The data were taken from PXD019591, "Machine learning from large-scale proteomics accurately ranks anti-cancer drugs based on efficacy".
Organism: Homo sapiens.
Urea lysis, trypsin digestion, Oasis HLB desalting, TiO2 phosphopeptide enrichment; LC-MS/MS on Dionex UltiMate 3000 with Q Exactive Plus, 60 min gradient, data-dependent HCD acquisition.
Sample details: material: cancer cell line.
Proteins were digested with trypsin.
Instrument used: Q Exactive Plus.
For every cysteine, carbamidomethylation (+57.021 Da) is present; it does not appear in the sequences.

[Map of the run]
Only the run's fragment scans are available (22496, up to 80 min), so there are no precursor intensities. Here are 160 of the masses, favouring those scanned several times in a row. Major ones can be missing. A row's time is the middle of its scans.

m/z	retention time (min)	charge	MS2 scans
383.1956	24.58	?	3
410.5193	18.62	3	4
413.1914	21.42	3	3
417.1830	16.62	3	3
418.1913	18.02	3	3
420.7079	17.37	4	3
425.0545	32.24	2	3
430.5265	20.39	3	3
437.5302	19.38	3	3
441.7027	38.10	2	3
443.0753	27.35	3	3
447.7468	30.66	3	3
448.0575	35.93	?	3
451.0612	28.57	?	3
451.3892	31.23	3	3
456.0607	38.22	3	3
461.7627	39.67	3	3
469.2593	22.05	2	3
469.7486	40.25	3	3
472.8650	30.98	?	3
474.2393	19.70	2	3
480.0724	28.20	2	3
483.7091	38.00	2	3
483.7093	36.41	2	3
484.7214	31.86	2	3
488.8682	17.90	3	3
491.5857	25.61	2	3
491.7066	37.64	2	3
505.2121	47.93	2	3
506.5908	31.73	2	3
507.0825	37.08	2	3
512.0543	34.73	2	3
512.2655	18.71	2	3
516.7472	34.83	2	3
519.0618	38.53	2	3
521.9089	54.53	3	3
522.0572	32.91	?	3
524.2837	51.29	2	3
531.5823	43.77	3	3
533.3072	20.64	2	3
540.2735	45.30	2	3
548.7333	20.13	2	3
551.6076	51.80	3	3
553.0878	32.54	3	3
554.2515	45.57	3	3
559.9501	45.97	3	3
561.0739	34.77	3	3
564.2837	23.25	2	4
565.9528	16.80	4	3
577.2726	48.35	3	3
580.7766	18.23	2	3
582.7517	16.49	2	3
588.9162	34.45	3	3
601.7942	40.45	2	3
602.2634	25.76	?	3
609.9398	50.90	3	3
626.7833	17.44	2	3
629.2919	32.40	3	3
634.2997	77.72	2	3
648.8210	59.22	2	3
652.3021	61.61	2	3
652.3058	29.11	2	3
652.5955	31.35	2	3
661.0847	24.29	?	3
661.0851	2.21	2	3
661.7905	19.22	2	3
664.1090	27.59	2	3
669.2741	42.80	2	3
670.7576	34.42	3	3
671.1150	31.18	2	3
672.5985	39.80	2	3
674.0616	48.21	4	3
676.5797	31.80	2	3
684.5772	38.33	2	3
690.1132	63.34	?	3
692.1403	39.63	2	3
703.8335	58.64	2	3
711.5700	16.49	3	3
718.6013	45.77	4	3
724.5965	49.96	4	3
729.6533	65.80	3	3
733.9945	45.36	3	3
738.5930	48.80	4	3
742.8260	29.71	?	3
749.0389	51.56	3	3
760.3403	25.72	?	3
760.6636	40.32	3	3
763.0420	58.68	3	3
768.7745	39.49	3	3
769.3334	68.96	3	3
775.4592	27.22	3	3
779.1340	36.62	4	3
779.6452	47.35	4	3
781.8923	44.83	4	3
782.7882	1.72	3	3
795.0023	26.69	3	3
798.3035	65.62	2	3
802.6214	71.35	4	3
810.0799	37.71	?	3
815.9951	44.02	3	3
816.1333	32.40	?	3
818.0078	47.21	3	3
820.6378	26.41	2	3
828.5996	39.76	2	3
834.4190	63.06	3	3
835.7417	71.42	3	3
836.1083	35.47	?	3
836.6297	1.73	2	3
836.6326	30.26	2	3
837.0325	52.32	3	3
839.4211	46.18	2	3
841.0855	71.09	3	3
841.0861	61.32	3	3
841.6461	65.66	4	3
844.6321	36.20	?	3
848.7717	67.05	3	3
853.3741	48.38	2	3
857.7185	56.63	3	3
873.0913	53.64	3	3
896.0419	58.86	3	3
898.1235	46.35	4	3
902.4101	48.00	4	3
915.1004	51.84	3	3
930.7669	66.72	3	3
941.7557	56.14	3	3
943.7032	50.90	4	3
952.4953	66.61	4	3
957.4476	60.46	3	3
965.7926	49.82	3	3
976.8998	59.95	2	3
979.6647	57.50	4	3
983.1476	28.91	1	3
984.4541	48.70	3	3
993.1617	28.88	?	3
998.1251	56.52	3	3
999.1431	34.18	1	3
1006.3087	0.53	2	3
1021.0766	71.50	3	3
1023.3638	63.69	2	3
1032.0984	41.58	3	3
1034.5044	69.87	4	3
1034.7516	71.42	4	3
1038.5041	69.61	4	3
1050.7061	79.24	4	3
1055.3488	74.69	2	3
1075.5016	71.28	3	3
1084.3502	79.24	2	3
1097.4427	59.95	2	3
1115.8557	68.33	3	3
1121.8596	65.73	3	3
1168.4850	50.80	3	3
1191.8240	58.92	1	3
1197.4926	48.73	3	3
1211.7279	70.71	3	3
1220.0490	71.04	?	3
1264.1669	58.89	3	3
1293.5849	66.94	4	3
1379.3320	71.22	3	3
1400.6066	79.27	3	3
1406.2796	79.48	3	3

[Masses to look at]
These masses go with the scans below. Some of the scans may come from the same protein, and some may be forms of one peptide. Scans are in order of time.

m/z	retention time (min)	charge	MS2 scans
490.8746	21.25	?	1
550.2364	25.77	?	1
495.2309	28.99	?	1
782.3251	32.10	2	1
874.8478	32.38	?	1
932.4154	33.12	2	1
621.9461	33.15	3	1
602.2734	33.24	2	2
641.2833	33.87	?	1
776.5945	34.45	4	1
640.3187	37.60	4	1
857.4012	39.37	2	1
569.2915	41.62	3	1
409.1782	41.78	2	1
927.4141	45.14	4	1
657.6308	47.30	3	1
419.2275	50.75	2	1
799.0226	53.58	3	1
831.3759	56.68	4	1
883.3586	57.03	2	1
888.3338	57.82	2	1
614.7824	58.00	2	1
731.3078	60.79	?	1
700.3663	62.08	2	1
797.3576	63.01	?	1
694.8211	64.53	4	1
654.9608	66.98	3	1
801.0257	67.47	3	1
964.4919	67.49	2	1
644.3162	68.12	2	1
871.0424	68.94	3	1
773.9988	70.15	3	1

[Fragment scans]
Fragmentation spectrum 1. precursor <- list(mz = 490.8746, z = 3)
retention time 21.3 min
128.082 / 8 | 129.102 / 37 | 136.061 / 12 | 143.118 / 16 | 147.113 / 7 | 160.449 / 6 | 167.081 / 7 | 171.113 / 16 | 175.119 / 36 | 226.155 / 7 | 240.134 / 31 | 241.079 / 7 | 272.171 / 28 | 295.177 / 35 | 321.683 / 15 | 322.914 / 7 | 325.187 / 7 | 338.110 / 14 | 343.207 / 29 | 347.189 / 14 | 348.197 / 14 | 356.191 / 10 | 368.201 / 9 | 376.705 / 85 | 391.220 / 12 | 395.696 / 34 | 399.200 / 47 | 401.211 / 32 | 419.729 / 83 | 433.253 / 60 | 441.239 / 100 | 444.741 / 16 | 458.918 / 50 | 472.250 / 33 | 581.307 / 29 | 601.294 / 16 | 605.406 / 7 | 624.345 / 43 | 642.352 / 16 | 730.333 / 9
Identified fragments: 175.12 [y1], 272.17 [y2], 343.21 [y3], 472.25 [y4], 601.29 [y5], 730.33 [y6]
Leading candidate: KTSQS(ph)EEEEAPR
Estimated probability: 0.55
Close rivals: KTS(ph)QSEEEEAPR (confidence 0.20); KT(ph)SQSEEEEAPR (confidence 0.10)

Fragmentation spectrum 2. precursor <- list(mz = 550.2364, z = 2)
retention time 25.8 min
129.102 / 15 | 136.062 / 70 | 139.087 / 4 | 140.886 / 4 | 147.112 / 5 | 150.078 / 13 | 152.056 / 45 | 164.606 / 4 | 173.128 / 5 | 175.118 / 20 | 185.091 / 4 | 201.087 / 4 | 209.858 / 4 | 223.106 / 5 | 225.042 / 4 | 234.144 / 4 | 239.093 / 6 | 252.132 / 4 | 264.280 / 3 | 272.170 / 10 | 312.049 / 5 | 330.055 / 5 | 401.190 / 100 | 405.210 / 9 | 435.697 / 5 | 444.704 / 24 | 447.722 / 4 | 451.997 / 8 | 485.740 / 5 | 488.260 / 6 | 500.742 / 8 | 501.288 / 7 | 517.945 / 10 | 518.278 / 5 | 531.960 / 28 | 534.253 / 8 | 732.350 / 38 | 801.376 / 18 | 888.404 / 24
Identified fragments: 173.13 [a2], 175.12 [y1], 401.19 [y7-H3PO4++], 405.21 [y3], 444.70 [y8-H3PO4++], 534.25 [y4], 732.35 [y6], 801.38 [y7-H3PO4], 888.40 [y8-H3PO4]
Leading candidate: ISS(ph)PTETER
Estimated probability: 0.99

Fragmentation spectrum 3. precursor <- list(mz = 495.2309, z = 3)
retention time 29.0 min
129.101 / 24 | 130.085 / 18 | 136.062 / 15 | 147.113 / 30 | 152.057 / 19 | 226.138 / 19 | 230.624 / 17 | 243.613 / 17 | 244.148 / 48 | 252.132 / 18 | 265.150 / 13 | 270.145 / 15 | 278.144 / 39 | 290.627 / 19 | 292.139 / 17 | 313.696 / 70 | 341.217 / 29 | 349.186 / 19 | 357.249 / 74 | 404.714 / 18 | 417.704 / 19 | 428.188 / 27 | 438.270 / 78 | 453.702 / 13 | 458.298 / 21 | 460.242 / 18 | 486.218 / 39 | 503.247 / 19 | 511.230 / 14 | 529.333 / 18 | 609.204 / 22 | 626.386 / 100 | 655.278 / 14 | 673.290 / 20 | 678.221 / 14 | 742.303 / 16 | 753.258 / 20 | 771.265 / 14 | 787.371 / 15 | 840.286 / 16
Identified fragments: 129.10 [y1-H2O], 130.09 [y1-NH3], 147.11 [y1], 252.13 [internal PAT-H2O], 270.15 [internal PAT], 313.70 [y6++], 357.25 [y3], 428.19 [b4-H3PO4], 458.30 [y4], 529.33 [y5], 609.20 [b5-H2O], 626.39 [y6], 673.29 [b7-H3PO4], 753.26 [b7-H2O], 771.27 [b7], 840.29 [b8-H2O]
Leading candidate: RSS(ph)DTSGSPATPLK
Estimated probability: 0.50
Close rivals: RS(ph)SDTSGSPATPLK (confidence 0.45)

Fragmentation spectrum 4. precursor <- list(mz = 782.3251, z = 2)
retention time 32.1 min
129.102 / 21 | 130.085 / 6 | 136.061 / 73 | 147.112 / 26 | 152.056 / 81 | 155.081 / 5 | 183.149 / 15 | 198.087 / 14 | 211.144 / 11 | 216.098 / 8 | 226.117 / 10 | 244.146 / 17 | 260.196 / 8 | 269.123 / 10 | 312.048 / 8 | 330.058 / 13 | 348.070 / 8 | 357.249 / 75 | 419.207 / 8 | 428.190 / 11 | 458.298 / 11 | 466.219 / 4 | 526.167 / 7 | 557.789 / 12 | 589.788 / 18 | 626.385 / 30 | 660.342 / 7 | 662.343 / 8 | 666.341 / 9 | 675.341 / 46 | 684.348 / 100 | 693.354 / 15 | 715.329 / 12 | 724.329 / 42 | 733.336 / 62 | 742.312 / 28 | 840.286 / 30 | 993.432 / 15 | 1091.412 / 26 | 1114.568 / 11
Identified fragments: 129.10 [y1-H2O], 130.09 [y1-NH3], 147.11 [y1], 260.20 [y2], 357.25 [y3], 428.19 [b4-H3PO4], 458.30 [y4], 526.17 [b4], 626.39 [y6], 733.34 [parent-H3PO4++], 840.29 [b8-H3PO4]
Leading candidate: RSS(ph)DTSGS(ph)PATPLK
Estimated probability: 0.30
Close rivals: RS(ph)SDTSGS(ph)PATPLK (confidence 0.30); RSS(ph)DTS(ph)GSPATPLK (confidence 0.05); RS(ph)SDTS(ph)GSPATPLK (confidence 0.05)

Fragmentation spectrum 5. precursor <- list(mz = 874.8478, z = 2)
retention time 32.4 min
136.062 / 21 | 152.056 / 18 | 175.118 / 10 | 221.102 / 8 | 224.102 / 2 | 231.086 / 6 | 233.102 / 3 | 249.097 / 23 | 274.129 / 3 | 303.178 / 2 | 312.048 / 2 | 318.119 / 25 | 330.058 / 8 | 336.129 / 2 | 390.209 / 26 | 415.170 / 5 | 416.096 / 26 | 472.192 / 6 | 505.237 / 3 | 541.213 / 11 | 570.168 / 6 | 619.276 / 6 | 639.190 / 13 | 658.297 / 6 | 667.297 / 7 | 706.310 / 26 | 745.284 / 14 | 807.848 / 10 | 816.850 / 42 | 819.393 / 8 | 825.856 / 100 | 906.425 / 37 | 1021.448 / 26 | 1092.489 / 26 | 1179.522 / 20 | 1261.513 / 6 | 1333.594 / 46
Identified fragments: 175.12 [y1], 221.10 [a2], 231.09 [b2-H2O], 249.10 [b2], 303.18 [y2], 318.12 [b3-H3PO4], 390.21 [y3], 415.17 [b4-H3PO4], 416.10 [b3], 472.19 [b5-H3PO4], 505.24 [y4], 570.17 [b5], 619.28 [y5], 639.19 [b6-H2O], 658.30 [y13-H2O++], 667.30 [y13++], 706.31 [y6], 745.28 [b8-H3PO4], 819.39 [y7], 825.86 [parent-H3PO4++], 906.43 [y8], 1021.45 [y9], 1092.49 [y10], 1179.52 [y11], 1261.51 [b13-H3PO4], 1333.59 [y13]
Leading candidate: (pyro)-QHS(ph)PGSADSLSNDSQR
Estimated probability: 0.99

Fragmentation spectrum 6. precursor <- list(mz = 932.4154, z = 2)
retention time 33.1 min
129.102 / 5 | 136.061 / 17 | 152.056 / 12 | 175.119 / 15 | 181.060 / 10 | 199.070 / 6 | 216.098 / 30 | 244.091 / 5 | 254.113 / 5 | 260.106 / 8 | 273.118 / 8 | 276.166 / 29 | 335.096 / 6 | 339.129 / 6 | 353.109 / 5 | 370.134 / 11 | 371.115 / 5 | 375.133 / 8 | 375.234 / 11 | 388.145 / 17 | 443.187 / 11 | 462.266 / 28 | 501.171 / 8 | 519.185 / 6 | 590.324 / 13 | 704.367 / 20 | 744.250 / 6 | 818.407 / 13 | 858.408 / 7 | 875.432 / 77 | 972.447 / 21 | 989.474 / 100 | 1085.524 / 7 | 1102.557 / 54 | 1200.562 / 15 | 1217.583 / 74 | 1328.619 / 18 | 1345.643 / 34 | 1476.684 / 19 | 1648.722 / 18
Identified fragments: 175.12 [y1], 199.07 [b2-NH3], 216.10 [b2], 244.09 [internal QD], 260.11 [internal MQ], 273.12 [b3], 276.17 [y2], 370.13 [b4-H2O], 371.12 [b4-NH3], 375.13 [internal DMQ], 375.23 [y3], 388.15 [b4], 462.27 [y4], 501.17 [b5-H2O], 519.19 [b5], 590.32 [y5], 704.37 [y6], 818.41 [y7], 858.41 [y8-NH3], 875.43 [y8], 972.45 [y9-NH3], 989.47 [y9], 1085.52 [y10-NH3], 1102.56 [y10], 1200.56 [y11-NH3], 1217.58 [y11], 1328.62 [y12-NH3], 1345.64 [y12], 1476.68 [y13], 1648.72 [y15]
Leading candidate: SQGDMQDLNGNNQSVTR
Estimated probability: 0.99

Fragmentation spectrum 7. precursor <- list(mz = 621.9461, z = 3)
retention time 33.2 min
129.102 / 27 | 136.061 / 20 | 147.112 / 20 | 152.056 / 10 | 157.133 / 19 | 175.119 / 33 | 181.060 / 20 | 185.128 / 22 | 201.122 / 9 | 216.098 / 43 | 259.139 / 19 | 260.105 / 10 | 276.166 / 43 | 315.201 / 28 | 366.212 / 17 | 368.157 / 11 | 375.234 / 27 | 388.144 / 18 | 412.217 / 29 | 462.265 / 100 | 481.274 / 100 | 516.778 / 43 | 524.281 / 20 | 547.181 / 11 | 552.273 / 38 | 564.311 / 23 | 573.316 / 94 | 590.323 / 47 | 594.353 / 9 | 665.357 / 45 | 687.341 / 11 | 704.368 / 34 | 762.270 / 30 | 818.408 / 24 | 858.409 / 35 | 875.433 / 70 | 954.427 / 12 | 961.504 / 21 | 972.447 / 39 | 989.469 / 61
The same neutral mass as scan 6, in a different charge state and at about the same time. Recurring here: that scan's y2, y3, y4, y5, y6, y7, y8 and y9.
Identified fragments: 175.12 [y1], 201.12 [internal VT], 216.10 [b2], 259.14 [y2-NH3], 260.11 [internal MQ], 276.17 [y2], 375.23 [y3], 388.14 [b4], 462.27 [y4], 590.32 [y5], 687.34 [y6-NH3], 704.37 [y6], 762.27 [b7], 818.41 [y7], 858.41 [y8-NH3], 875.43 [y8], 972.45 [y9-NH3], 989.47 [y9]
Leading candidate: SQGDMQDLNGNNQSVTR
Estimated probability: 0.99

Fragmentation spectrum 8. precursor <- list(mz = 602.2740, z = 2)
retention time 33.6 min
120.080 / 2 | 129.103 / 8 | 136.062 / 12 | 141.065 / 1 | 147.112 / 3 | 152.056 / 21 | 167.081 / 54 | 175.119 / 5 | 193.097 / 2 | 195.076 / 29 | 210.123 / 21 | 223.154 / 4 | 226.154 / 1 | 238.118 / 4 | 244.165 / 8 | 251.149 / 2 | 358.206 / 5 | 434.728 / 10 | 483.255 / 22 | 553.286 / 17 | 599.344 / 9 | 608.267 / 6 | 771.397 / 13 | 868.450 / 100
Identified fragments: 129.10 [y1-H2O], 141.07 [b2-H3PO4], 147.11 [y1], 226.15 [y2-H2O], 238.12 [b3-H3PO4], 244.17 [y2], 358.21 [y3], 434.73 [y8++], 483.26 [y9++], 553.29 [parent-H3PO4++], 599.34 [y5], 771.40 [y7], 868.45 [y8]
Leading candidate: AS(ph)PPGDLQNPK
Estimated probability: 0.99

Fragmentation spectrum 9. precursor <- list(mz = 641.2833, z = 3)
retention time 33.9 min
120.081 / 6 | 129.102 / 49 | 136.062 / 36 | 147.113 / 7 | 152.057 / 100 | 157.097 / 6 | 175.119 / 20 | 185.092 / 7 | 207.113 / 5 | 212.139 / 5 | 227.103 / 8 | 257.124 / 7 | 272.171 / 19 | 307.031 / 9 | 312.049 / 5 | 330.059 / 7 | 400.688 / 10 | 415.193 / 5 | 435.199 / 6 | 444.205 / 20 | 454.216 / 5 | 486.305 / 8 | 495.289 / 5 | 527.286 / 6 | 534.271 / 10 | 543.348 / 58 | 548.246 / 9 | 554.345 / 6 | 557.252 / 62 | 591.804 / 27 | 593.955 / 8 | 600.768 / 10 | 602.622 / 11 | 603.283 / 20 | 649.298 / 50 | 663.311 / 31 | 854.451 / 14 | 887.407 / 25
Identified fragments: 175.12 [y1], 212.14 [b2-H2O], 400.69 [y6++], 435.20 [y3], 444.21 [y7++], 527.29 [b5-H3PO4], 534.27 [y4], 548.25 [y9-H2O++], 557.25 [y9++], 600.77 [y10++], 649.30 [y11++], 663.31 [y5], 887.41 [y7]
Leading candidate: KTS(ph)IDPSPESHEVMER
Estimated probability: 0.65
Close rivals: KT(ph)SIDPSPESHEVMER (confidence 0.35)

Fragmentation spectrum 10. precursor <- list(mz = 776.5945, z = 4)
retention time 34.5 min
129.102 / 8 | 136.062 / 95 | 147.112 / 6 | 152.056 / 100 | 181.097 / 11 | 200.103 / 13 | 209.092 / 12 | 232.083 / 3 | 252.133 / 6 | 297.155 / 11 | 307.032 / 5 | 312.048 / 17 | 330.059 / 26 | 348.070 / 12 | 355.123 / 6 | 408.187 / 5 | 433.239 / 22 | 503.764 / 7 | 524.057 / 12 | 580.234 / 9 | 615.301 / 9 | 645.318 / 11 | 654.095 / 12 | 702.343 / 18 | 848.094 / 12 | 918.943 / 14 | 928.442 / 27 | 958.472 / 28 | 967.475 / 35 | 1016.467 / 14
Identified fragments: 129.10 [y1-H2O], 147.11 [y1], 209.09 [b2-H2O], 297.16 [internal PAQ], 408.19 [b4-H2O], 433.24 [y4], 580.23 [b6-H2O], 645.32 [y6], 702.34 [y7], 918.94 [y18-H3PO4++], 928.44 [y9], 967.48 [y19-H3PO4++], 1016.47 [y19++]
Leading candidate: EPAQGDLGCGSPPHRPPAPSS(ph)PEGPDTGQK
Estimated probability: 0.45
Close rivals: EPAQGDLGCGSPPHRPPAPS(ph)SPEGPDTGQK (confidence 0.15)

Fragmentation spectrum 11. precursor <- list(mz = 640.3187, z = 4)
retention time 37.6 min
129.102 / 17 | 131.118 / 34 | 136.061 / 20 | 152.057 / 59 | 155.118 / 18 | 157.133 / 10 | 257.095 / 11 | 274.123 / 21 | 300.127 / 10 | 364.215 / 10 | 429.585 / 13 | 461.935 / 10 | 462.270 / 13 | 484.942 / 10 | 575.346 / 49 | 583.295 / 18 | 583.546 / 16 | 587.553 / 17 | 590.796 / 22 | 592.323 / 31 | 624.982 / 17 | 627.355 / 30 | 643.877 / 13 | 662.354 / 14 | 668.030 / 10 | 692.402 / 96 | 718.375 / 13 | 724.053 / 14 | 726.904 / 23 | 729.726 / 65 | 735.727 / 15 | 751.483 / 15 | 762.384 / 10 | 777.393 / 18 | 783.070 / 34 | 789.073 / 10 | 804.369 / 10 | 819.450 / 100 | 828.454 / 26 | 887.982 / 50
Identified fragments: 274.12 [b2], 429.59 [y12+++], 461.94 [y13+++], 462.27 [y13+++ M+1], 575.35 [y11++], 624.98 [y17+++], 643.88 [y12++], 692.40 [y13++], 726.90 [y14-H3PO4++], 751.48 [y7], 762.38 [y21+++], 819.45 [y16-H3PO4++], 887.98 [y17-H3PO4++]
Leading candidate: LCGQNLHGQS(ph)PHGQGRPLLPVGR
Estimated probability: 0.90

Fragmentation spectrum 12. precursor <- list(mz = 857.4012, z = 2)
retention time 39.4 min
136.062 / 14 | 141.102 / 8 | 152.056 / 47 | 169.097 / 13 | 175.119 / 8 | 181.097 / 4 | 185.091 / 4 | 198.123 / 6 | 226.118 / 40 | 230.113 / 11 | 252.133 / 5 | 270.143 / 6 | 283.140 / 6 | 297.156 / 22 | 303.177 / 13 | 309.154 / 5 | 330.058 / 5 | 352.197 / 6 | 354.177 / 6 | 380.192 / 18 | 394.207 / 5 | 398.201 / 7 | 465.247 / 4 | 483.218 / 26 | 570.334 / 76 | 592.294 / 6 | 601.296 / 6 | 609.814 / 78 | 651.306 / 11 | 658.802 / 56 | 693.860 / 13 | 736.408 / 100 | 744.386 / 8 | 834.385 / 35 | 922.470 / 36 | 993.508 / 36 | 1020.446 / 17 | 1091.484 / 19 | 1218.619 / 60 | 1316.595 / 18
Identified fragments: 141.10 [internal PA-CO], 169.10 [internal PA], 175.12 [y1], 198.12 [internal PQ-CO], 226.12 [internal PQ], 230.11 [b3], 252.13 [internal ATP-H2O], 270.14 [internal ATP], 297.16 [internal APQ], 303.18 [y3], 309.15 [b4-H2O], 354.18 [internal PQAG], 380.19 [b5-H2O], 394.21 [internal PAPQ], 398.20 [b5], 465.25 [internal PAPQA], 483.22 [internal PQAGE], 570.33 [y6], 609.81 [y13-H3PO4++], 658.80 [y13++], 693.86 [y15-H3PO4++], 736.41 [y8-H3PO4], 744.39 [y16-H3PO4++], 834.39 [y8], 922.47 [y10-H3PO4], 993.51 [y11-H3PO4], 1020.45 [y10], 1091.48 [y11], 1218.62 [y13-H3PO4], 1316.60 [y13]
Leading candidate: GATPAPQAGEPS(ph)PGLGAR
Estimated probability: 0.99

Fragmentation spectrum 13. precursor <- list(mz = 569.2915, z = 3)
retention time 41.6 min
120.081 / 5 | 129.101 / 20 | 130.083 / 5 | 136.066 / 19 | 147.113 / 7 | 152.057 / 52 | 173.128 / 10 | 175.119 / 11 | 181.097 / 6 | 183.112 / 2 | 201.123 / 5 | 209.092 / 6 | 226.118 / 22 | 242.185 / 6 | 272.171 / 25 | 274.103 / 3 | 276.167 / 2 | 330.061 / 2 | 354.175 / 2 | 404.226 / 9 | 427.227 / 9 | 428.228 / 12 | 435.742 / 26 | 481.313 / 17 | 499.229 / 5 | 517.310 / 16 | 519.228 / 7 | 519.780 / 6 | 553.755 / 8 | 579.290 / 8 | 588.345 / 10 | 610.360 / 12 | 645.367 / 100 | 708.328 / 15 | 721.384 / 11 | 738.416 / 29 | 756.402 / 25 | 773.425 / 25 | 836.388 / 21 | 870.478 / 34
Identified fragments: 175.12 [y1], 226.12 [internal QP], 242.19 [b2], 276.17 [y2], 354.18 [internal QPQ], 404.23 [y3], 427.23 [y8-NH3++], 435.74 [y8++], 481.31 [b5-H3PO4], 517.31 [y4], 579.29 [b5], 588.35 [y5], 610.36 [b6-H3PO4], 645.37 [y6], 708.33 [b6], 738.42 [b7-H3PO4], 756.40 [y7-NH3], 773.43 [y7], 836.39 [b7], 870.48 [y8]
Leading candidate: KLS(ph)GLEQPQGALQTR
Estimated probability: 0.99

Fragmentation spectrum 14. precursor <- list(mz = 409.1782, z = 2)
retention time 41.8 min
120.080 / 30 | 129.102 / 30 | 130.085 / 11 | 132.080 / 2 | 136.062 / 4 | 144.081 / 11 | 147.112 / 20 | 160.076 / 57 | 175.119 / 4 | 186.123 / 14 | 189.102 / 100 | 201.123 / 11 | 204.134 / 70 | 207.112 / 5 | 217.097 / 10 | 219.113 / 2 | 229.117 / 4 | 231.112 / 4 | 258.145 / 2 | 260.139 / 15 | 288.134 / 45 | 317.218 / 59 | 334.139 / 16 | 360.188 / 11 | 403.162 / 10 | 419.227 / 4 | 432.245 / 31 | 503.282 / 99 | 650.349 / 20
Identified fragments: 120.08 [F immonium], 129.10 [y1-H2O], 130.09 [y1-NH3], 147.11 [y1], 186.12 [y2-H2O], 201.12 [internal DI-CO], 204.13 [y2], 217.10 [b2-H3PO4], 219.11 [internal FA], 229.12 [internal DI], 288.13 [b3-H3PO4], 317.22 [y3], 334.14 [internal FAD], 360.19 [parent-H3PO4++], 403.16 [b4-H3PO4], 432.25 [y4], 503.28 [y5], 650.35 [y6]
Leading candidate: S(ph)FADIGK
Estimated probability: 0.99

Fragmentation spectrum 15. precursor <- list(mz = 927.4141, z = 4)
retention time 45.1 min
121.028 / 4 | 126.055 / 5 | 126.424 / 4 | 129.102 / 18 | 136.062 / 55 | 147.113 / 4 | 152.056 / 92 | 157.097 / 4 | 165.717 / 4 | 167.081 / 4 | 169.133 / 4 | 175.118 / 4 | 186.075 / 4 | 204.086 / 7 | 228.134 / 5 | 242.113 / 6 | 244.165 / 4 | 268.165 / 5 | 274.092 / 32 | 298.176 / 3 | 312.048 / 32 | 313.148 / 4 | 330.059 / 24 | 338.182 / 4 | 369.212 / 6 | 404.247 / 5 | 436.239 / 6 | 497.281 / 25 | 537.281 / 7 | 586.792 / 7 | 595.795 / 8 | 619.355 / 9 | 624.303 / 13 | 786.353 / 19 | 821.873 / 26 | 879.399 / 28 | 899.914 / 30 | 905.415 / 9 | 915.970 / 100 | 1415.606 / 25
Identified fragments: 129.10 [y1-H2O], 147.11 [y1], 436.24 [y4], 595.80 [b13-H3PO4++], 786.35 [y15++], 821.87 [y16++], 899.91 [y18++], 1415.61 [y13]
Leading candidate: EAGSGPARQS(ph)PVAMETASTGVAGVSSAM(ox)DHTFSTTSK
Estimated probability: 0.50
Close rivals: EAGS(ph)GPARQSPVAMETASTGVAGVSSAM(ox)DHTFSTTSK (confidence 0.10)

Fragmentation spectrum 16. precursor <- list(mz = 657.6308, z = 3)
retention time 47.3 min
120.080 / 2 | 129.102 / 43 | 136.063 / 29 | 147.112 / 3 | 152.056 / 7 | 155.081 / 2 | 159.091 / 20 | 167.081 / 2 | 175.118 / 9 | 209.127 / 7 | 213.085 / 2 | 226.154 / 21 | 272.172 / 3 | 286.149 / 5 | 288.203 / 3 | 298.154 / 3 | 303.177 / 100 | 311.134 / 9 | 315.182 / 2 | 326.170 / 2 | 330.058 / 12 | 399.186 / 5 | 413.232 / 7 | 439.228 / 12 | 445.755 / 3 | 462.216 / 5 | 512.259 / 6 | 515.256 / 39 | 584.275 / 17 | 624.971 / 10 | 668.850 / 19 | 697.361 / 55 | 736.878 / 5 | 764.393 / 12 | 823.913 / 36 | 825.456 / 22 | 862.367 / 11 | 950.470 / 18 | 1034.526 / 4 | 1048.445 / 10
Identified fragments: 159.09 [W immonium], 175.12 [y1], 209.13 [b2-NH3], 213.09 [internal PD], 226.15 [b2], 286.15 [y2-NH3], 303.18 [y2], 315.18 [internal WK], 326.17 [internal PDL], 413.23 [y7-H3PO4++], 439.23 [b5-H3PO4], 462.22 [y7++], 515.26 [y4], 584.28 [y5-H3PO4], 624.97 [parent-H3PO4+++], 668.85 [y11-H3PO4++], 697.36 [y6-H3PO4], 764.39 [b8-H3PO4], 825.46 [y7-H3PO4], 862.37 [b8], 950.47 [b9-H3PO4], 1048.45 [b9]
Leading candidate: KPSGS(ph)PDLWKLS(ph)PDQR
Estimated probability: 0.70
Close rivals: KPS(ph)GSPDLWKLS(ph)PDQR (confidence 0.25)

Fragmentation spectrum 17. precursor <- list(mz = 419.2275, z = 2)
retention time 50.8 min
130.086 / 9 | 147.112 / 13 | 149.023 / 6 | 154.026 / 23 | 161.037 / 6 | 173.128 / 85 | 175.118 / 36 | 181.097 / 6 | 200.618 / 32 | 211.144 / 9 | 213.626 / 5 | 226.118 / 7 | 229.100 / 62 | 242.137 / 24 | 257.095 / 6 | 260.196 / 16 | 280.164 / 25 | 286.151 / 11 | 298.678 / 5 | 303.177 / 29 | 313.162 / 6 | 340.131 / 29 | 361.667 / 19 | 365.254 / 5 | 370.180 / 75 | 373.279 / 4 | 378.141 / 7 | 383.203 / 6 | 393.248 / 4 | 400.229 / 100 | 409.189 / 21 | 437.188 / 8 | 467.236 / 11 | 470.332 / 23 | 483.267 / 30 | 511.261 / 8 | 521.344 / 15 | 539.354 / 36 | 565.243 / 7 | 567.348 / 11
Identified fragments: 130.09 [y1-NH3], 147.11 [y1], 173.13 [a2], 260.20 [y2], 340.13 [a3], 373.28 [y3], 378.14 [internal LS(ph)P], 470.33 [y4], 539.35 [y5-H3PO4]
Leading candidate: SLS(ph)PLIK
Estimated probability: 0.80
Close rivals: S(ph)LSPLIK (confidence 0.15)

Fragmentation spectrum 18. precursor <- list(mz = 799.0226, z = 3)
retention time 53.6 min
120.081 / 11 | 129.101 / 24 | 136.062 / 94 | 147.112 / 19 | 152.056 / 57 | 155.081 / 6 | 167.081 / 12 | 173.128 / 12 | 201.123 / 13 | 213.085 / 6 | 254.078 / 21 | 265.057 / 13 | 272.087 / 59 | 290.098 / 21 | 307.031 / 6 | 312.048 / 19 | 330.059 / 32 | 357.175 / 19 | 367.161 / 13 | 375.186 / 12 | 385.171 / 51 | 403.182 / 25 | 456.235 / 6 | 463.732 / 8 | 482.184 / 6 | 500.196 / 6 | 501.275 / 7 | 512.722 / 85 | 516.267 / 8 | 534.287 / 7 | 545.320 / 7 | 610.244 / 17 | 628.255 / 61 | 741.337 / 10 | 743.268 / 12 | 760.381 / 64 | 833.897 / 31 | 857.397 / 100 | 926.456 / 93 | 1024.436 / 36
Identified fragments: 129.10 [y1-H2O], 147.11 [y1], 155.08 [internal PG], 173.13 [internal SI-CO], 201.12 [internal SI], 213.09 [internal DP], 265.06 [internal PS(ph)], 272.09 [b3-H2O], 290.10 [b3], 357.18 [internal QDL], 375.19 [a4], 385.17 [b4-H2O], 403.18 [b4], 463.73 [y9-H3PO4++], 512.72 [y9++], 516.27 [b5], 534.29 [y5], 628.26 [internal PGTEQD], 760.38 [y7], 833.90 [y16-H3PO4++], 926.46 [y9-H3PO4], 1024.44 [y9]
Leading candidate: DSSIIDPGTEQDLPS(ph)PENSSVK
Estimated probability: 0.90

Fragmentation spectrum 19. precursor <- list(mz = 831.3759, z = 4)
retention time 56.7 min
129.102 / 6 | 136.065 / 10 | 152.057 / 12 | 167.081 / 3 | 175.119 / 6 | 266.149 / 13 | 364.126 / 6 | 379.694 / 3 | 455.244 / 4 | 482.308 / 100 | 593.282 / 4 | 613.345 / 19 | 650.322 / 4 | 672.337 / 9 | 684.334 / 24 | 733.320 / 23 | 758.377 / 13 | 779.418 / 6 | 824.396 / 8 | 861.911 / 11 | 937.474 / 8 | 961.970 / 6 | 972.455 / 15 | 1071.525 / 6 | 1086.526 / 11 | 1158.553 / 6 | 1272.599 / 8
Identified fragments: 167.08 [b2-H3PO4], 175.12 [y1], 266.15 [b3-H3PO4], 364.13 [b3], 482.31 [y4], 824.40 [b8-H3PO4], 861.91 [y15++], 937.47 [b9-H3PO4], 961.97 [y17++], 972.46 [y8], 1071.53 [y9], 1158.55 [y10], 1272.60 [y11]
Leading candidate: S(ph)PVKPMDSITS(ph)PSIAELHNSVTNCDPPLR
Estimated probability: 0.70
Close rivals: S(ph)PVKPMDSIT(ph)SPSIAELHNSVTNCDPPLR (confidence 0.10)

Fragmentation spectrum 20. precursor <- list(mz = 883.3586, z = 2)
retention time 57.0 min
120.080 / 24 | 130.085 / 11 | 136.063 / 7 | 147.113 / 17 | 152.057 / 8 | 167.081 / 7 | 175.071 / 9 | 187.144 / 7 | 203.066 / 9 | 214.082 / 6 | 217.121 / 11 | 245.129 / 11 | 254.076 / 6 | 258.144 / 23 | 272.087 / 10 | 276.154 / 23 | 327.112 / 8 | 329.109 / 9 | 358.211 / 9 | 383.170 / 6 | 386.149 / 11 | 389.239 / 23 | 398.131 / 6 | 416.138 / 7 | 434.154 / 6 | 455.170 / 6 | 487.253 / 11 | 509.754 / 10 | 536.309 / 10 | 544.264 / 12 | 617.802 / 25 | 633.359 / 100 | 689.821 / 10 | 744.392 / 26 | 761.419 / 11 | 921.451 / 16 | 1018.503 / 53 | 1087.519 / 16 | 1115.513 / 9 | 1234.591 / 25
Identified fragments: 120.08 [F immonium], 130.09 [y1-NH3], 147.11 [y1], 175.07 [a2], 203.07 [b2], 245.13 [internal PF], 258.14 [y2-H2O], 272.09 [b3-H2O], 276.15 [y2], 329.11 [b4-H2O], 358.21 [internal PFL], 386.15 [internal PCQ], 389.24 [y3], 416.14 [b5-H2O], 434.15 [b5], 487.25 [internal PFLE], 509.75 [y8++], 536.31 [y4], 544.26 [y9-H3PO4++], 617.80 [y10-H3PO4++], 633.36 [y5], 689.82 [y12-H3PO4++], 744.39 [y6-NH3], 761.42 [y6], 921.45 [y7], 1018.50 [y8], 1087.52 [y9-H3PO4], 1234.59 [y10-H3PO4]
Leading candidate: DSSGSFS(ph)PCQPFLEK
Estimated probability: 0.99

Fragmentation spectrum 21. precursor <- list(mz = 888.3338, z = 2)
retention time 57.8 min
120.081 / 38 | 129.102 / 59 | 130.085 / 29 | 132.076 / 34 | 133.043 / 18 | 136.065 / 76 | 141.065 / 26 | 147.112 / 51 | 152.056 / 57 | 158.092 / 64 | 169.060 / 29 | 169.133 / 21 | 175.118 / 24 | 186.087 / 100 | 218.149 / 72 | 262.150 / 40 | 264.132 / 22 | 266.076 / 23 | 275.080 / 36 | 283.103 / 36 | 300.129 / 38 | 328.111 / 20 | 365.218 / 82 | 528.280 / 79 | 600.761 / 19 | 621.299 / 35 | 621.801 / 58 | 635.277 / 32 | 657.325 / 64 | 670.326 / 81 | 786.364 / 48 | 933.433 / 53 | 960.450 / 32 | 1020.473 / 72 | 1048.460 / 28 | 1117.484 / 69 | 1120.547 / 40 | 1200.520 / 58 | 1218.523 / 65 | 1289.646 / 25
Identified fragments: 120.08 [F immonium], 129.10 [y1-H2O], 130.09 [y1-NH3], 133.04 [C(cam) immonium], 147.11 [y1], 158.09 [a2], 169.06 [b2-NH3], 186.09 [b2], 218.15 [y2], 275.08 [internal NC], 283.10 [b3-NH3], 300.13 [b3], 365.22 [y3], 528.28 [y4], 657.33 [y5], 786.36 [y6], 933.43 [y7], 1048.46 [y8], 1117.48 [y9-H3PO4], 1218.52 [y10-H3PO4]
Leading candidate: NANCTS(ph)DFEEYFAK
Estimated probability: 0.95

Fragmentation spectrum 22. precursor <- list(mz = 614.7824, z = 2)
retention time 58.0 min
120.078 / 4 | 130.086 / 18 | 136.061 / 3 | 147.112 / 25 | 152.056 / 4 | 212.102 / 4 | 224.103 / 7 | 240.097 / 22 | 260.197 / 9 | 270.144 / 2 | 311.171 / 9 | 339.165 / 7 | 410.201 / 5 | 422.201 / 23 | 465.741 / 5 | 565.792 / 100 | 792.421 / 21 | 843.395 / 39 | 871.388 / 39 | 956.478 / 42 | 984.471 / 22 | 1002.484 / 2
Identified fragments: -
Leading candidate: no peptide assigned

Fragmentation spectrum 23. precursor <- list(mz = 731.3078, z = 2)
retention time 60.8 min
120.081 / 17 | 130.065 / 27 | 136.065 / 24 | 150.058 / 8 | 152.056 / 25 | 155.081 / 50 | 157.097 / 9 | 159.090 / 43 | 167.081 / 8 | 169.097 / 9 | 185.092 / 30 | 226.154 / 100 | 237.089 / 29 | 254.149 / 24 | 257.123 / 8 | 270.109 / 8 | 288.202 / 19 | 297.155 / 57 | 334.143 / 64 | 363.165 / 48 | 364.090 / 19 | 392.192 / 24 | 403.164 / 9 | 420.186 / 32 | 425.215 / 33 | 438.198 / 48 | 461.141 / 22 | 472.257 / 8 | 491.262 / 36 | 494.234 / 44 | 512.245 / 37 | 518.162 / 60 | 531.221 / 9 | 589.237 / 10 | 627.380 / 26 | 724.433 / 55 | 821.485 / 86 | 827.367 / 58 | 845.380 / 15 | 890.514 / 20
Identified fragments: 150.06 [y1], 155.08 [a2], 237.09 [y2], 254.15 [internal PGV], 297.16 [internal PAQ], 334.14 [y3], 363.17 [b4-H3PO4], 364.09 [b3], 403.16 [y4-H2O], 420.19 [b5-H3PO4], 425.22 [internal PAQQ], 461.14 [b4], 512.25 [internal PAQQS], 518.16 [b5], 531.22 [y5-H2O], 827.37 [y8-H2O], 845.38 [y8]
Leading candidate: (pyro)-QAT(ph)PGVPAQQSPSM
Estimated probability: 0.70
Close rivals: (pyro)-QATPGVPAQQS(ph)PSM (confidence 0.30)

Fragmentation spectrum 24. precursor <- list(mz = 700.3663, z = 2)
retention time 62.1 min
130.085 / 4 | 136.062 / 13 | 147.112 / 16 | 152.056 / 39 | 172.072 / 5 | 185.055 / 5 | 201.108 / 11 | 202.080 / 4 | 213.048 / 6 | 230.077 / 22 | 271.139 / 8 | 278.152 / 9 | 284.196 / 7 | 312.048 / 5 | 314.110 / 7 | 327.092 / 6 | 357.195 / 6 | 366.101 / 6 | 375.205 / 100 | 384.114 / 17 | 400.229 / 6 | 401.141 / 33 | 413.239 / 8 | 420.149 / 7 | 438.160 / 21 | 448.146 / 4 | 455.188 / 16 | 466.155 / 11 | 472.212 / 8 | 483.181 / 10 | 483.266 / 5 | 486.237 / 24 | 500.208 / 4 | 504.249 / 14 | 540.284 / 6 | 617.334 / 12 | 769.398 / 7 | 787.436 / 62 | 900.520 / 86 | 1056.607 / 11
Identified fragments: 130.09 [y1-NH3], 147.11 [y1], 172.07 [internal NG], 202.08 [a2], 213.05 [b2-NH3], 230.08 [b2], 271.14 [internal NGV], 278.15 [y2], 284.20 [internal IGL], 327.09 [b3-NH3], 357.20 [y6-NH3++], 375.21 [y3], 384.11 [b4-NH3], 401.14 [b4], 413.24 [internal GLLE], 472.21 [a5], 483.18 [b5-NH3], 486.24 [y4-H2O], 500.21 [b5], 504.25 [y4], 617.33 [y5], 787.44 [y7], 900.52 [y8], 1056.61 [y10]
Leading candidate: DNNGVIGLLEPMK
Estimated probability: 0.99

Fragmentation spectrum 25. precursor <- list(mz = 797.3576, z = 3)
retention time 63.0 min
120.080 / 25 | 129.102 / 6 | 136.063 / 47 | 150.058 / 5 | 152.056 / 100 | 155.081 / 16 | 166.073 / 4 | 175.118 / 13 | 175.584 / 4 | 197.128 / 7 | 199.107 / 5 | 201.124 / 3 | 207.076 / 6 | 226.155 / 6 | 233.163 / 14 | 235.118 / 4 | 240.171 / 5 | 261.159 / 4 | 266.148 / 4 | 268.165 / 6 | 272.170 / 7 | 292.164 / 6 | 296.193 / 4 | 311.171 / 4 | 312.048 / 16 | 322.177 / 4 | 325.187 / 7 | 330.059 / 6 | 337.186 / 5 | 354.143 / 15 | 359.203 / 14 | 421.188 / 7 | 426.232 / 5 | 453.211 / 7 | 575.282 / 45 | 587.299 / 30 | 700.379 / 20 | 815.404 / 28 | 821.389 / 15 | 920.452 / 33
Identified fragments: 120.08 [F immonium], 175.12 [y1], 233.16 [a2], 261.16 [b2], 272.17 [y2], 359.20 [y3], 421.19 [b3], 587.30 [y5], 700.38 [y6], 815.40 [y7], 920.45 [b8]
Leading candidate: FICVTPTTCSNT(ph)IDLPMSPR
Estimated probability: 0.40
Close rivals: FICVTPTTCS(ph)NTIDLPMSPR (confidence 0.25); FICVT(ph)PTTCSNTIDLPMSPR (confidence 0.15)

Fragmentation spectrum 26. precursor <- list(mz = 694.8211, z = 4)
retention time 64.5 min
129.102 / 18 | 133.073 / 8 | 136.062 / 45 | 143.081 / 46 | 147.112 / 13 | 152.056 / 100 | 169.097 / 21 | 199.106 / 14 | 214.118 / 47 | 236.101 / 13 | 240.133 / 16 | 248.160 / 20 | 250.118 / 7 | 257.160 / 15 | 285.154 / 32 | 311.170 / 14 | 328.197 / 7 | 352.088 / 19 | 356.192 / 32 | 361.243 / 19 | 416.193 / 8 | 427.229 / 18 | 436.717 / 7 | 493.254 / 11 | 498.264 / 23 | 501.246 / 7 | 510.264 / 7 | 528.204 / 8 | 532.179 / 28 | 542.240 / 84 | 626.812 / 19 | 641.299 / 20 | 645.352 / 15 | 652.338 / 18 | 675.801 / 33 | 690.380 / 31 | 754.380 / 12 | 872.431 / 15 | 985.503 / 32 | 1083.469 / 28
Identified fragments: 129.10 [y1-H2O], 143.08 [b2], 147.11 [y1], 214.12 [b3], 240.13 [internal AAP], 248.16 [y2], 257.16 [a4], 285.15 [b4], 328.20 [a5], 352.09 [internal PSS(ph)], 356.19 [b5], 361.24 [y3], 427.23 [b6], 498.26 [b7], 501.25 [y9-H3PO4++], 652.34 [b9-H2O], 872.43 [b11], 985.50 [b12]
Leading candidate: AAAAAAAATMALAAPSS(ph)PTPES(ph)PTM(ox)LTK isolated at M+1
Estimated probability: 0.25
Close rivals: AAAAAAAATMALAAPSSPT(ph)PES(ph)PTM(ox)LTK isolated at M+1 (confidence 0.20); AAAAAAAATMALAAPSS(ph)PT(ph)PESPTM(ox)LTK isolated at M+1 (confidence 0.15); AAAAAAAATMALAAPS(ph)S(ph)PTPESPTM(ox)LTK isolated at M+1 (confidence 0.10)

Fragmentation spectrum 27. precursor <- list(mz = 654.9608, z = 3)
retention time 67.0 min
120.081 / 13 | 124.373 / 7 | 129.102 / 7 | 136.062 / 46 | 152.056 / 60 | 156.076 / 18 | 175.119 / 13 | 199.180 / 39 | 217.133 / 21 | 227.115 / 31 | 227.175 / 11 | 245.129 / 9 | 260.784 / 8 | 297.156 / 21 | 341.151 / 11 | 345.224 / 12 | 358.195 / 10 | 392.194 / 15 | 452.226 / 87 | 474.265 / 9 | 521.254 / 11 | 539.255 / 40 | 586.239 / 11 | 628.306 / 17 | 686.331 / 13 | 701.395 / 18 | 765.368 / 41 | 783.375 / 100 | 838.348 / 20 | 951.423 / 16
Identified fragments: 120.08 [F immonium], 156.08 [y1], 199.18 [internal LL-CO], 217.13 [internal PF-CO], 227.12 [y2], 227.18 [internal LL], 245.13 [internal PF], 297.16 [internal PQA], 392.19 [y7++], 452.23 [y4], 521.25 [y5-H2O], 539.26 [y5], 628.31 [internal PFSPQA], 686.33 [y6], 765.37 [y7-H2O], 783.38 [y7]
Leading candidate: MQDSS(ph)PVELLPFSPQAH
Estimated probability: 0.70
Close rivals: MQDS(ph)SPVELLPFSPQAH (confidence 0.20)

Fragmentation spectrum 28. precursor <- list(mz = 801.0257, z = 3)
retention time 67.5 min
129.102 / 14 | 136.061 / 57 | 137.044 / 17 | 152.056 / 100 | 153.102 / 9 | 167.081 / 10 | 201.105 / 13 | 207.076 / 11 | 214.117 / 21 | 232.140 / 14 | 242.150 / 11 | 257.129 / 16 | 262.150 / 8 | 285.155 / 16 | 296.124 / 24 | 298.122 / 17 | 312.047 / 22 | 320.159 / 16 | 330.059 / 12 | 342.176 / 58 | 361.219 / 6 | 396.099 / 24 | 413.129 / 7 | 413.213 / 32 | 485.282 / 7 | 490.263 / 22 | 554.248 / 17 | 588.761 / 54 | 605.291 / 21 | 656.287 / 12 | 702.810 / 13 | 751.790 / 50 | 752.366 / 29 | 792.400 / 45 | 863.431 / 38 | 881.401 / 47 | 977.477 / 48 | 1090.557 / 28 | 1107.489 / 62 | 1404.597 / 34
Identified fragments: 242.15 [b2], 262.15 [y2], 361.22 [y3], 396.10 [internal PMS(ph)], 490.26 [y4], 554.25 [y9++], 588.76 [y10-H3PO4++], 605.29 [y5], 656.29 [b6-NH3], 702.81 [y12-H3PO4++], 751.79 [y12++], 752.37 [y6], 881.40 [y7], 1107.49 [y9], 1404.60 [y12-H3PO4]
Leading candidate: LQTTDNLLPMS(ph)PEEFDEVSR
Estimated probability: 0.99

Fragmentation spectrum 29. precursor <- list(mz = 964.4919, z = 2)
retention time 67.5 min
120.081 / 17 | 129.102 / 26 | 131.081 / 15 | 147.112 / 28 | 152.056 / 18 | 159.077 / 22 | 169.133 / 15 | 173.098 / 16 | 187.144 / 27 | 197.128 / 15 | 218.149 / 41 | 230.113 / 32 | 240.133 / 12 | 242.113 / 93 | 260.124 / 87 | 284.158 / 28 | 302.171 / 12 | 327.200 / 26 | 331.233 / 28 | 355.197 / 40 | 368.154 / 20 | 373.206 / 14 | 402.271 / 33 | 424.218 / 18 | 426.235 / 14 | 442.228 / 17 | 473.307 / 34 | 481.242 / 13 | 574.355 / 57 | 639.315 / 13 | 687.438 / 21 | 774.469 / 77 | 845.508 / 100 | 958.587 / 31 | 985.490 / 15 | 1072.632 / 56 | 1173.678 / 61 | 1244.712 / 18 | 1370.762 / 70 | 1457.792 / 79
Identified fragments: 129.10 [y1-H2O], 131.08 [a2], 147.11 [y1], 159.08 [b2], 218.15 [y2], 242.11 [b3-H2O], 260.12 [b3], 284.16 [internal TLS-H2O], 302.17 [internal TLS], 327.20 [internal AALA], 331.23 [y3], 355.20 [b4-H2O], 373.21 [b4], 402.27 [y4], 442.23 [b5-H2O], 473.31 [y5], 574.36 [y6], 687.44 [y7], 774.47 [y8], 845.51 [y9], 958.59 [y10], 985.49 [b11-H3PO4], 1072.63 [y11], 1173.68 [y12], 1244.71 [y13], 1370.76 [y15-H3PO4], 1457.79 [y16-H3PO4]
Leading candidate: SATLSGS(ph)ATNLASLTAALAK
Estimated probability: 0.90
Close rivals: SATLS(ph)GSATNLASLTAALAK (confidence 0.05)

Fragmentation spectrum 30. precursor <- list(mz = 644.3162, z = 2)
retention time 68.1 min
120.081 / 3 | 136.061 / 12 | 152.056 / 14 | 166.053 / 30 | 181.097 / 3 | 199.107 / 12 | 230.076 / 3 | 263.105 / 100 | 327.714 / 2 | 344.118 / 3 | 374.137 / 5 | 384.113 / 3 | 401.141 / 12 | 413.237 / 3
Relative to scan 24, the neutral mass is about 112.10 Da lighter. Recurring here: that scan's b2 and b4. Shifted by that mass: scan 24's y2 to 166.05 (y1 here), y3 to 263.11 (y2 here).
Identified fragments: 166.05 [y1], 199.11 [y2-CH4SO], 230.08 [b2], 263.11 [y2], 344.12 [b3], 374.14 [y3-H2O], 384.11 [b4-NH3], 401.14 [b4], 413.24 [internal GLLE]
Leading candidate: DNNGVIGLLEPM(ox)
Estimated probability: 0.90

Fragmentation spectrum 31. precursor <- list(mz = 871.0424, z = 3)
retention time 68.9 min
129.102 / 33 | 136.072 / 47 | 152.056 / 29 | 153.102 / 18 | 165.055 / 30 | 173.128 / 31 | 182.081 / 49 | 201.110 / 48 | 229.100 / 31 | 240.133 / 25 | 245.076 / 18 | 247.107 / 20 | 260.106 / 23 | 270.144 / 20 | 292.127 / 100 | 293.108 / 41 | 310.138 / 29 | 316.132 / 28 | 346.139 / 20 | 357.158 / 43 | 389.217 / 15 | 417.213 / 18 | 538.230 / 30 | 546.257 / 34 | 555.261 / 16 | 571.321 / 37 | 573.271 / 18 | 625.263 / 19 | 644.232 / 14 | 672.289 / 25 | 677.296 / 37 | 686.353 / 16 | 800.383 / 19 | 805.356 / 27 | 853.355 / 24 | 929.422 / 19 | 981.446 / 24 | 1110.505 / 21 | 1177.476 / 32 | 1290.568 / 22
Identified fragments: 182.08 [y1], 270.14 [b3-H3PO4], 292.13 [y2-H2O], 293.11 [y2-NH3], 310.14 [y2], 316.13 [internal PMS], 357.16 [internal PMQ], 417.21 [b4-H3PO4], 538.23 [y4], 546.26 [b5-H3PO4], 625.26 [y5], 644.23 [b5], 677.30 [b6-H3PO4], 805.36 [b7-H3PO4], 853.36 [y7], 981.45 [y8], 1110.51 [y9], 1177.48 [b10-H3PO4], 1290.57 [b11-H3PO4]
Leading candidate: S(ph)LSFEMQQDELIEKPMSPMQY
Estimated probability: 0.65
Close rivals: SLS(ph)FEMQQDELIEKPMSPMQY (confidence 0.35)

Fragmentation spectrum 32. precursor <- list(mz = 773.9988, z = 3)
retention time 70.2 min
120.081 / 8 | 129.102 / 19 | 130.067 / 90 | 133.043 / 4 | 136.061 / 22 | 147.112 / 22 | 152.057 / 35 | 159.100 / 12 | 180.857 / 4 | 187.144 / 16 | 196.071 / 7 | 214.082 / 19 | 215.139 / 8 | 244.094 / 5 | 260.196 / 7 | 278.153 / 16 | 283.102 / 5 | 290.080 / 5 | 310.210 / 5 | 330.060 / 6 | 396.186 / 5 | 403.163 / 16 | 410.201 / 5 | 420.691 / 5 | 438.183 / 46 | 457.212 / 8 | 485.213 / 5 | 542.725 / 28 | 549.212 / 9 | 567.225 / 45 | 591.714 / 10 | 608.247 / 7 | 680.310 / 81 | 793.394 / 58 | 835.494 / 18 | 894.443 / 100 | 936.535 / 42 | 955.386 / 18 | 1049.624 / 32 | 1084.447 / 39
Identified fragments: 129.10 [y1-H2O], 133.04 [C(cam) immonium], 147.11 [y1], 187.14 [internal LT-CO], 215.14 [internal LT], 244.09 [internal QD], 278.15 [y2], 283.10 [b3-H2O], 290.08 [internal EC], 403.16 [internal LEC], 420.69 [b7-H3PO4++], 438.18 [y3], 457.21 [b4], 485.21 [b8-H3PO4++], 542.73 [b9-H3PO4++], 549.21 [y4-H2O], 567.23 [y4], 591.71 [b9++], 608.25 [b10-H3PO4++], 680.31 [y5], 793.39 [y6], 894.44 [y7], 1084.45 [b9-H3PO4]
Leading candidate: GQDRWS(ph)QEDMLTLLECMK
Estimated probability: 0.99

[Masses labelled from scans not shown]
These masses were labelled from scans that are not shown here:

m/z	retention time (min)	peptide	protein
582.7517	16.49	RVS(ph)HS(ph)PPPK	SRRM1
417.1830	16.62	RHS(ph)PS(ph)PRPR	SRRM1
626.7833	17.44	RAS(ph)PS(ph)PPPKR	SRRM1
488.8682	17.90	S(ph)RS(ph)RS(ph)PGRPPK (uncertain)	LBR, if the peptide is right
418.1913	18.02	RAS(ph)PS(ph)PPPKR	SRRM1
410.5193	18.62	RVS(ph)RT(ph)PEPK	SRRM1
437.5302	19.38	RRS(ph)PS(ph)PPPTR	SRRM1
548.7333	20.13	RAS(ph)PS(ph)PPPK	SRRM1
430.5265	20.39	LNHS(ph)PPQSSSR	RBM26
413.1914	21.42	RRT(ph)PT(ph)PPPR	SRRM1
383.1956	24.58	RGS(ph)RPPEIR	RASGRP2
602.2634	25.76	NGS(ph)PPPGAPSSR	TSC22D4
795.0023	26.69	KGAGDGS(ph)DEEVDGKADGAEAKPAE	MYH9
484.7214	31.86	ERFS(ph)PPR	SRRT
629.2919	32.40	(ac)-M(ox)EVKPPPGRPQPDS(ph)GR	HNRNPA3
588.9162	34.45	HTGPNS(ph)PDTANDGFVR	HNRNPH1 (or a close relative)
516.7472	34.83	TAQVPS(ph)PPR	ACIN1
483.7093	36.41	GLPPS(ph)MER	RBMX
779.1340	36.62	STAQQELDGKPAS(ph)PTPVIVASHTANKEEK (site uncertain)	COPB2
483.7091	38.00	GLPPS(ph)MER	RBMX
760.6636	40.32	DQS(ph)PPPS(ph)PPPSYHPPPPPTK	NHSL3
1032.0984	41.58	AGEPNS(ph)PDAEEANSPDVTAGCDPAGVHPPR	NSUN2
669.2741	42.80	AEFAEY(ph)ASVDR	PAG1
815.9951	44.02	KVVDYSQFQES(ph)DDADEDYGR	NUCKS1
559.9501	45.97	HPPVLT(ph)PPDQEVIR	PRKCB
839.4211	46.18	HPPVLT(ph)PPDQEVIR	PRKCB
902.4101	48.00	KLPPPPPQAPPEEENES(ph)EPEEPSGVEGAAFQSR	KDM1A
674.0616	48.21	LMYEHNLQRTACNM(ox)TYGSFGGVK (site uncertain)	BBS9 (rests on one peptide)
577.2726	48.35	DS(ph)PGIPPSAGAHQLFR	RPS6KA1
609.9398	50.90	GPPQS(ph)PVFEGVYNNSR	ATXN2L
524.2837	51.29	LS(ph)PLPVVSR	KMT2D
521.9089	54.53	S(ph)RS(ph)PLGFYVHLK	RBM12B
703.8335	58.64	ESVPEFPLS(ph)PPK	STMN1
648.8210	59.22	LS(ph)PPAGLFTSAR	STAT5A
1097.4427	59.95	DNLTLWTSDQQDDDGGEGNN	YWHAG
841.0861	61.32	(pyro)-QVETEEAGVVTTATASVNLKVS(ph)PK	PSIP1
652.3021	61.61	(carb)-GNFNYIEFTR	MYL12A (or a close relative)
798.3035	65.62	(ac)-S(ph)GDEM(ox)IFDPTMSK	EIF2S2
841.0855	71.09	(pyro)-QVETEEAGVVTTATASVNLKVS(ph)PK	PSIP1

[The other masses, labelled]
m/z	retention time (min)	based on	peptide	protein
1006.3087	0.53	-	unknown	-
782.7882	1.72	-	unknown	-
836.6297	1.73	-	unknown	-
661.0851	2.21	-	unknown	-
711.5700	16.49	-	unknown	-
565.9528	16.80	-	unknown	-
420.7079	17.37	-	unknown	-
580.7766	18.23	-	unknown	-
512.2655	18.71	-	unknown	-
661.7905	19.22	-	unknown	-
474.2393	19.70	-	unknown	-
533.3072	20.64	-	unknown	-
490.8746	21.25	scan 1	KTSQS(ph)EEEEAPR (site uncertain)	MICAL3
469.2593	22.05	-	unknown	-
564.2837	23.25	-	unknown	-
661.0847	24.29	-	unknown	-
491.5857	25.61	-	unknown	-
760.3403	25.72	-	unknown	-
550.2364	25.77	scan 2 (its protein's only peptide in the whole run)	ISS(ph)PTETER	S100A11 (rests on one peptide)
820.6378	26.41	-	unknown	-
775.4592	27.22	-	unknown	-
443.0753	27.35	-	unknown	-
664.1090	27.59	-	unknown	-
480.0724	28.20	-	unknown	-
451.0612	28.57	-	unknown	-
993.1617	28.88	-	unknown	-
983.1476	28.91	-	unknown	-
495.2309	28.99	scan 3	RSS(ph)DTSGSPATPLK (site uncertain)	APBB1IP
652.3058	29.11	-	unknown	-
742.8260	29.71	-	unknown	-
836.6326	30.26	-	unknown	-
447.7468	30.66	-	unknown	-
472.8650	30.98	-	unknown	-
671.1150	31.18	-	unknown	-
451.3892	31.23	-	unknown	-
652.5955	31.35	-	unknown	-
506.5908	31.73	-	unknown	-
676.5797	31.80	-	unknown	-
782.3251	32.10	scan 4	RSS(ph)DTSGS(ph)PATPLK (only a guess)	APBB1IP, if the peptide is right
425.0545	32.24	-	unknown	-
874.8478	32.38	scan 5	(pyro)-QHS(ph)PGSADSLSNDSQR	CBFA2T2
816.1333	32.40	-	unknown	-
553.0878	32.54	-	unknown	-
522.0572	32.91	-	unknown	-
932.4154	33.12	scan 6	SQGDMQDLNGNNQSVTR	STAT3
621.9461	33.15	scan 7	SQGDMQDLNGNNQSVTR	STAT3
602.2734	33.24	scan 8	AS(ph)PPGDLQNPK	DFFA
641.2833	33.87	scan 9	KTS(ph)IDPSPESHEVMER (site uncertain)	SGO2
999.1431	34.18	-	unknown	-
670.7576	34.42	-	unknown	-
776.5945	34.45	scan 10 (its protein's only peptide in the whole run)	EPAQGDLGCGSPPHRPPAPSS(ph)PEGPDTGQK (only a guess)	OXR1, if the peptide is right (rests on one peptide)
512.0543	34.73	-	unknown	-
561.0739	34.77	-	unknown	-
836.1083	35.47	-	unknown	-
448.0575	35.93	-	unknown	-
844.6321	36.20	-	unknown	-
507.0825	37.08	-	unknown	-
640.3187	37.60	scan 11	LCGQNLHGQS(ph)PHGQGRPLLPVGR	CBFA2T2
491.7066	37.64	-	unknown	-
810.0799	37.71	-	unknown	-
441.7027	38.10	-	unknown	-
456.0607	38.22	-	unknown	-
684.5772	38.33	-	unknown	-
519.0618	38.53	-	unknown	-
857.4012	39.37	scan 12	GATPAPQAGEPS(ph)PGLGAR	RTN1
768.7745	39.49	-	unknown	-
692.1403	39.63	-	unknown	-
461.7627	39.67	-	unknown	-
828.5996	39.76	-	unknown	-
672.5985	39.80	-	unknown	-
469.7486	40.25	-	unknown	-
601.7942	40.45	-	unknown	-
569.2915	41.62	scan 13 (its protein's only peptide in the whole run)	KLS(ph)GLEQPQGALQTR	WDR74 (rests on one peptide)
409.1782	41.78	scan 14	S(ph)FADIGK	SLC4A7 (or a close relative)
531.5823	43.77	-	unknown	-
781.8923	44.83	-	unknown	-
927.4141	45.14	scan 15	EAGSGPARQS(ph)PVAMETASTGVAGVSSAM(ox)DHTFSTTSK (only a guess)	RTN1, if the peptide is right
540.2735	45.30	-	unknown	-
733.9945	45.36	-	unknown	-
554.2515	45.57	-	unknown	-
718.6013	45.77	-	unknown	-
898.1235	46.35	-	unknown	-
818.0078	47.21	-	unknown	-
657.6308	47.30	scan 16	KPSGS(ph)PDLWKLS(ph)PDQR (site uncertain)	CHAMP1
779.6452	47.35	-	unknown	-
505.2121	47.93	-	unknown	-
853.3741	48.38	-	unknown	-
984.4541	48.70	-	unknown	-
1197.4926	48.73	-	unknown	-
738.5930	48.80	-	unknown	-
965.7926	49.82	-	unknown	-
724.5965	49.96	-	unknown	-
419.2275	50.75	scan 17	SLS(ph)PLIK (site uncertain)	HAUS6
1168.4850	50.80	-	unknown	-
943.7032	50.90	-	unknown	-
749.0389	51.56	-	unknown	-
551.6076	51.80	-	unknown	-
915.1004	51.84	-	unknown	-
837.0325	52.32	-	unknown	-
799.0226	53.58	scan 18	DSSIIDPGTEQDLPS(ph)PENSSVK	USP34
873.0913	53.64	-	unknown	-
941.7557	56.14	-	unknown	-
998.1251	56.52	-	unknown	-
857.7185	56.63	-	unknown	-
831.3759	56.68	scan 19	S(ph)PVKPMDSITS(ph)PSIAELHNSVTNCDPPLR (site uncertain)	ZEB2
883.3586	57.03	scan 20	DSSGSFS(ph)PCQPFLEK	C15orf39
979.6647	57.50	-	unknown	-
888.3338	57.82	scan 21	NANCTS(ph)DFEEYFAK	ZEB2
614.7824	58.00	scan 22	unknown	-
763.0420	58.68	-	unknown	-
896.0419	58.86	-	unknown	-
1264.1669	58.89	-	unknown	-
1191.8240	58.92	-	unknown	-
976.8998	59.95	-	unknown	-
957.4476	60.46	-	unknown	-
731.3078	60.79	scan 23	(pyro)-QAT(ph)PGVPAQQSPSM (site uncertain)	KDM1A
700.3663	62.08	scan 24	DNNGVIGLLEPMK	RCC1
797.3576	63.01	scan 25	FICVTPTTCSNT(ph)IDLPMSPR (site uncertain)	STAT3
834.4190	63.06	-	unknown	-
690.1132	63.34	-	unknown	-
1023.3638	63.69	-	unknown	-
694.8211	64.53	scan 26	AAAAAAAATMALAAPSS(ph)PTPES(ph)PTM(ox)LTK isolated at M+1 (only a guess)	INCENP, if the peptide is right
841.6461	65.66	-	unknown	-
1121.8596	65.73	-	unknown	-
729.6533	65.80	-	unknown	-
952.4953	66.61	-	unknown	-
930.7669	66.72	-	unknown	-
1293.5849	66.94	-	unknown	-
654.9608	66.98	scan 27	MQDSS(ph)PVELLPFSPQAH (site uncertain)	C15orf39
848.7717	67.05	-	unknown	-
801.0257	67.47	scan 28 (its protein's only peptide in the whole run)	LQTTDNLLPMS(ph)PEEFDEVSR	STAT1 (rests on one peptide)
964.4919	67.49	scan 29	SATLSGS(ph)ATNLASLTAALAK (site uncertain)	KIF13B
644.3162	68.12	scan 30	DNNGVIGLLEPM(ox)	RCC1
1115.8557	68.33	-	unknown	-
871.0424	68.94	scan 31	S(ph)LSFEMQQDELIEKPMSPMQY (site uncertain)	IVNS1ABP
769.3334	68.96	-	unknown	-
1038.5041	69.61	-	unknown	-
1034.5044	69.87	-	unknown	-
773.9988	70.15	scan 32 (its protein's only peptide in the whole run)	GQDRWS(ph)QEDMLTLLECMK	UBTF (rests on one peptide)
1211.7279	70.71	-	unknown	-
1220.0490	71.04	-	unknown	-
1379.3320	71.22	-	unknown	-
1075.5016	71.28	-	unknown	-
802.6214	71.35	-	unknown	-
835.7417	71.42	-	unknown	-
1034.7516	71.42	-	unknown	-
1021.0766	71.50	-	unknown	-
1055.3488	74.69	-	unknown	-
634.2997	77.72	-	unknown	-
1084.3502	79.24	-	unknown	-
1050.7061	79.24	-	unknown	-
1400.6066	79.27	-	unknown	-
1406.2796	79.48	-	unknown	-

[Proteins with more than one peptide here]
- Scans 5 and 11: 2 peptides of Protein CBFA2T2 (CBFA2T2, O43439). These scans cover residues 407-422 and 542-564 of its 604 residues.
- Scans 6, 7 and 25: 2 peptides of Signal transducer and activator of transcription 3 (STAT3, P40763). These scans cover residues 181-197 and 710-729 of its 770 residues.
- Scans 19 and 21: 2 peptides of Zinc finger E-box-binding homeobox 2 (ZEB2, O60315). These scans cover residues 137-150 and 731-759 of its 1214 residues.
- Scans 20 and 27: 2 peptides of Uncharacterized protein C15orf39 (C15orf39, Q6ZRI6). These scans cover residues 104-120 and 202-216 of its 1047 residues.
- Scans 24 and 30: 2 peptides of Regulator of chromosome condensation (RCC1, P18754). These scans cover residues 148-160 of its 421 residues.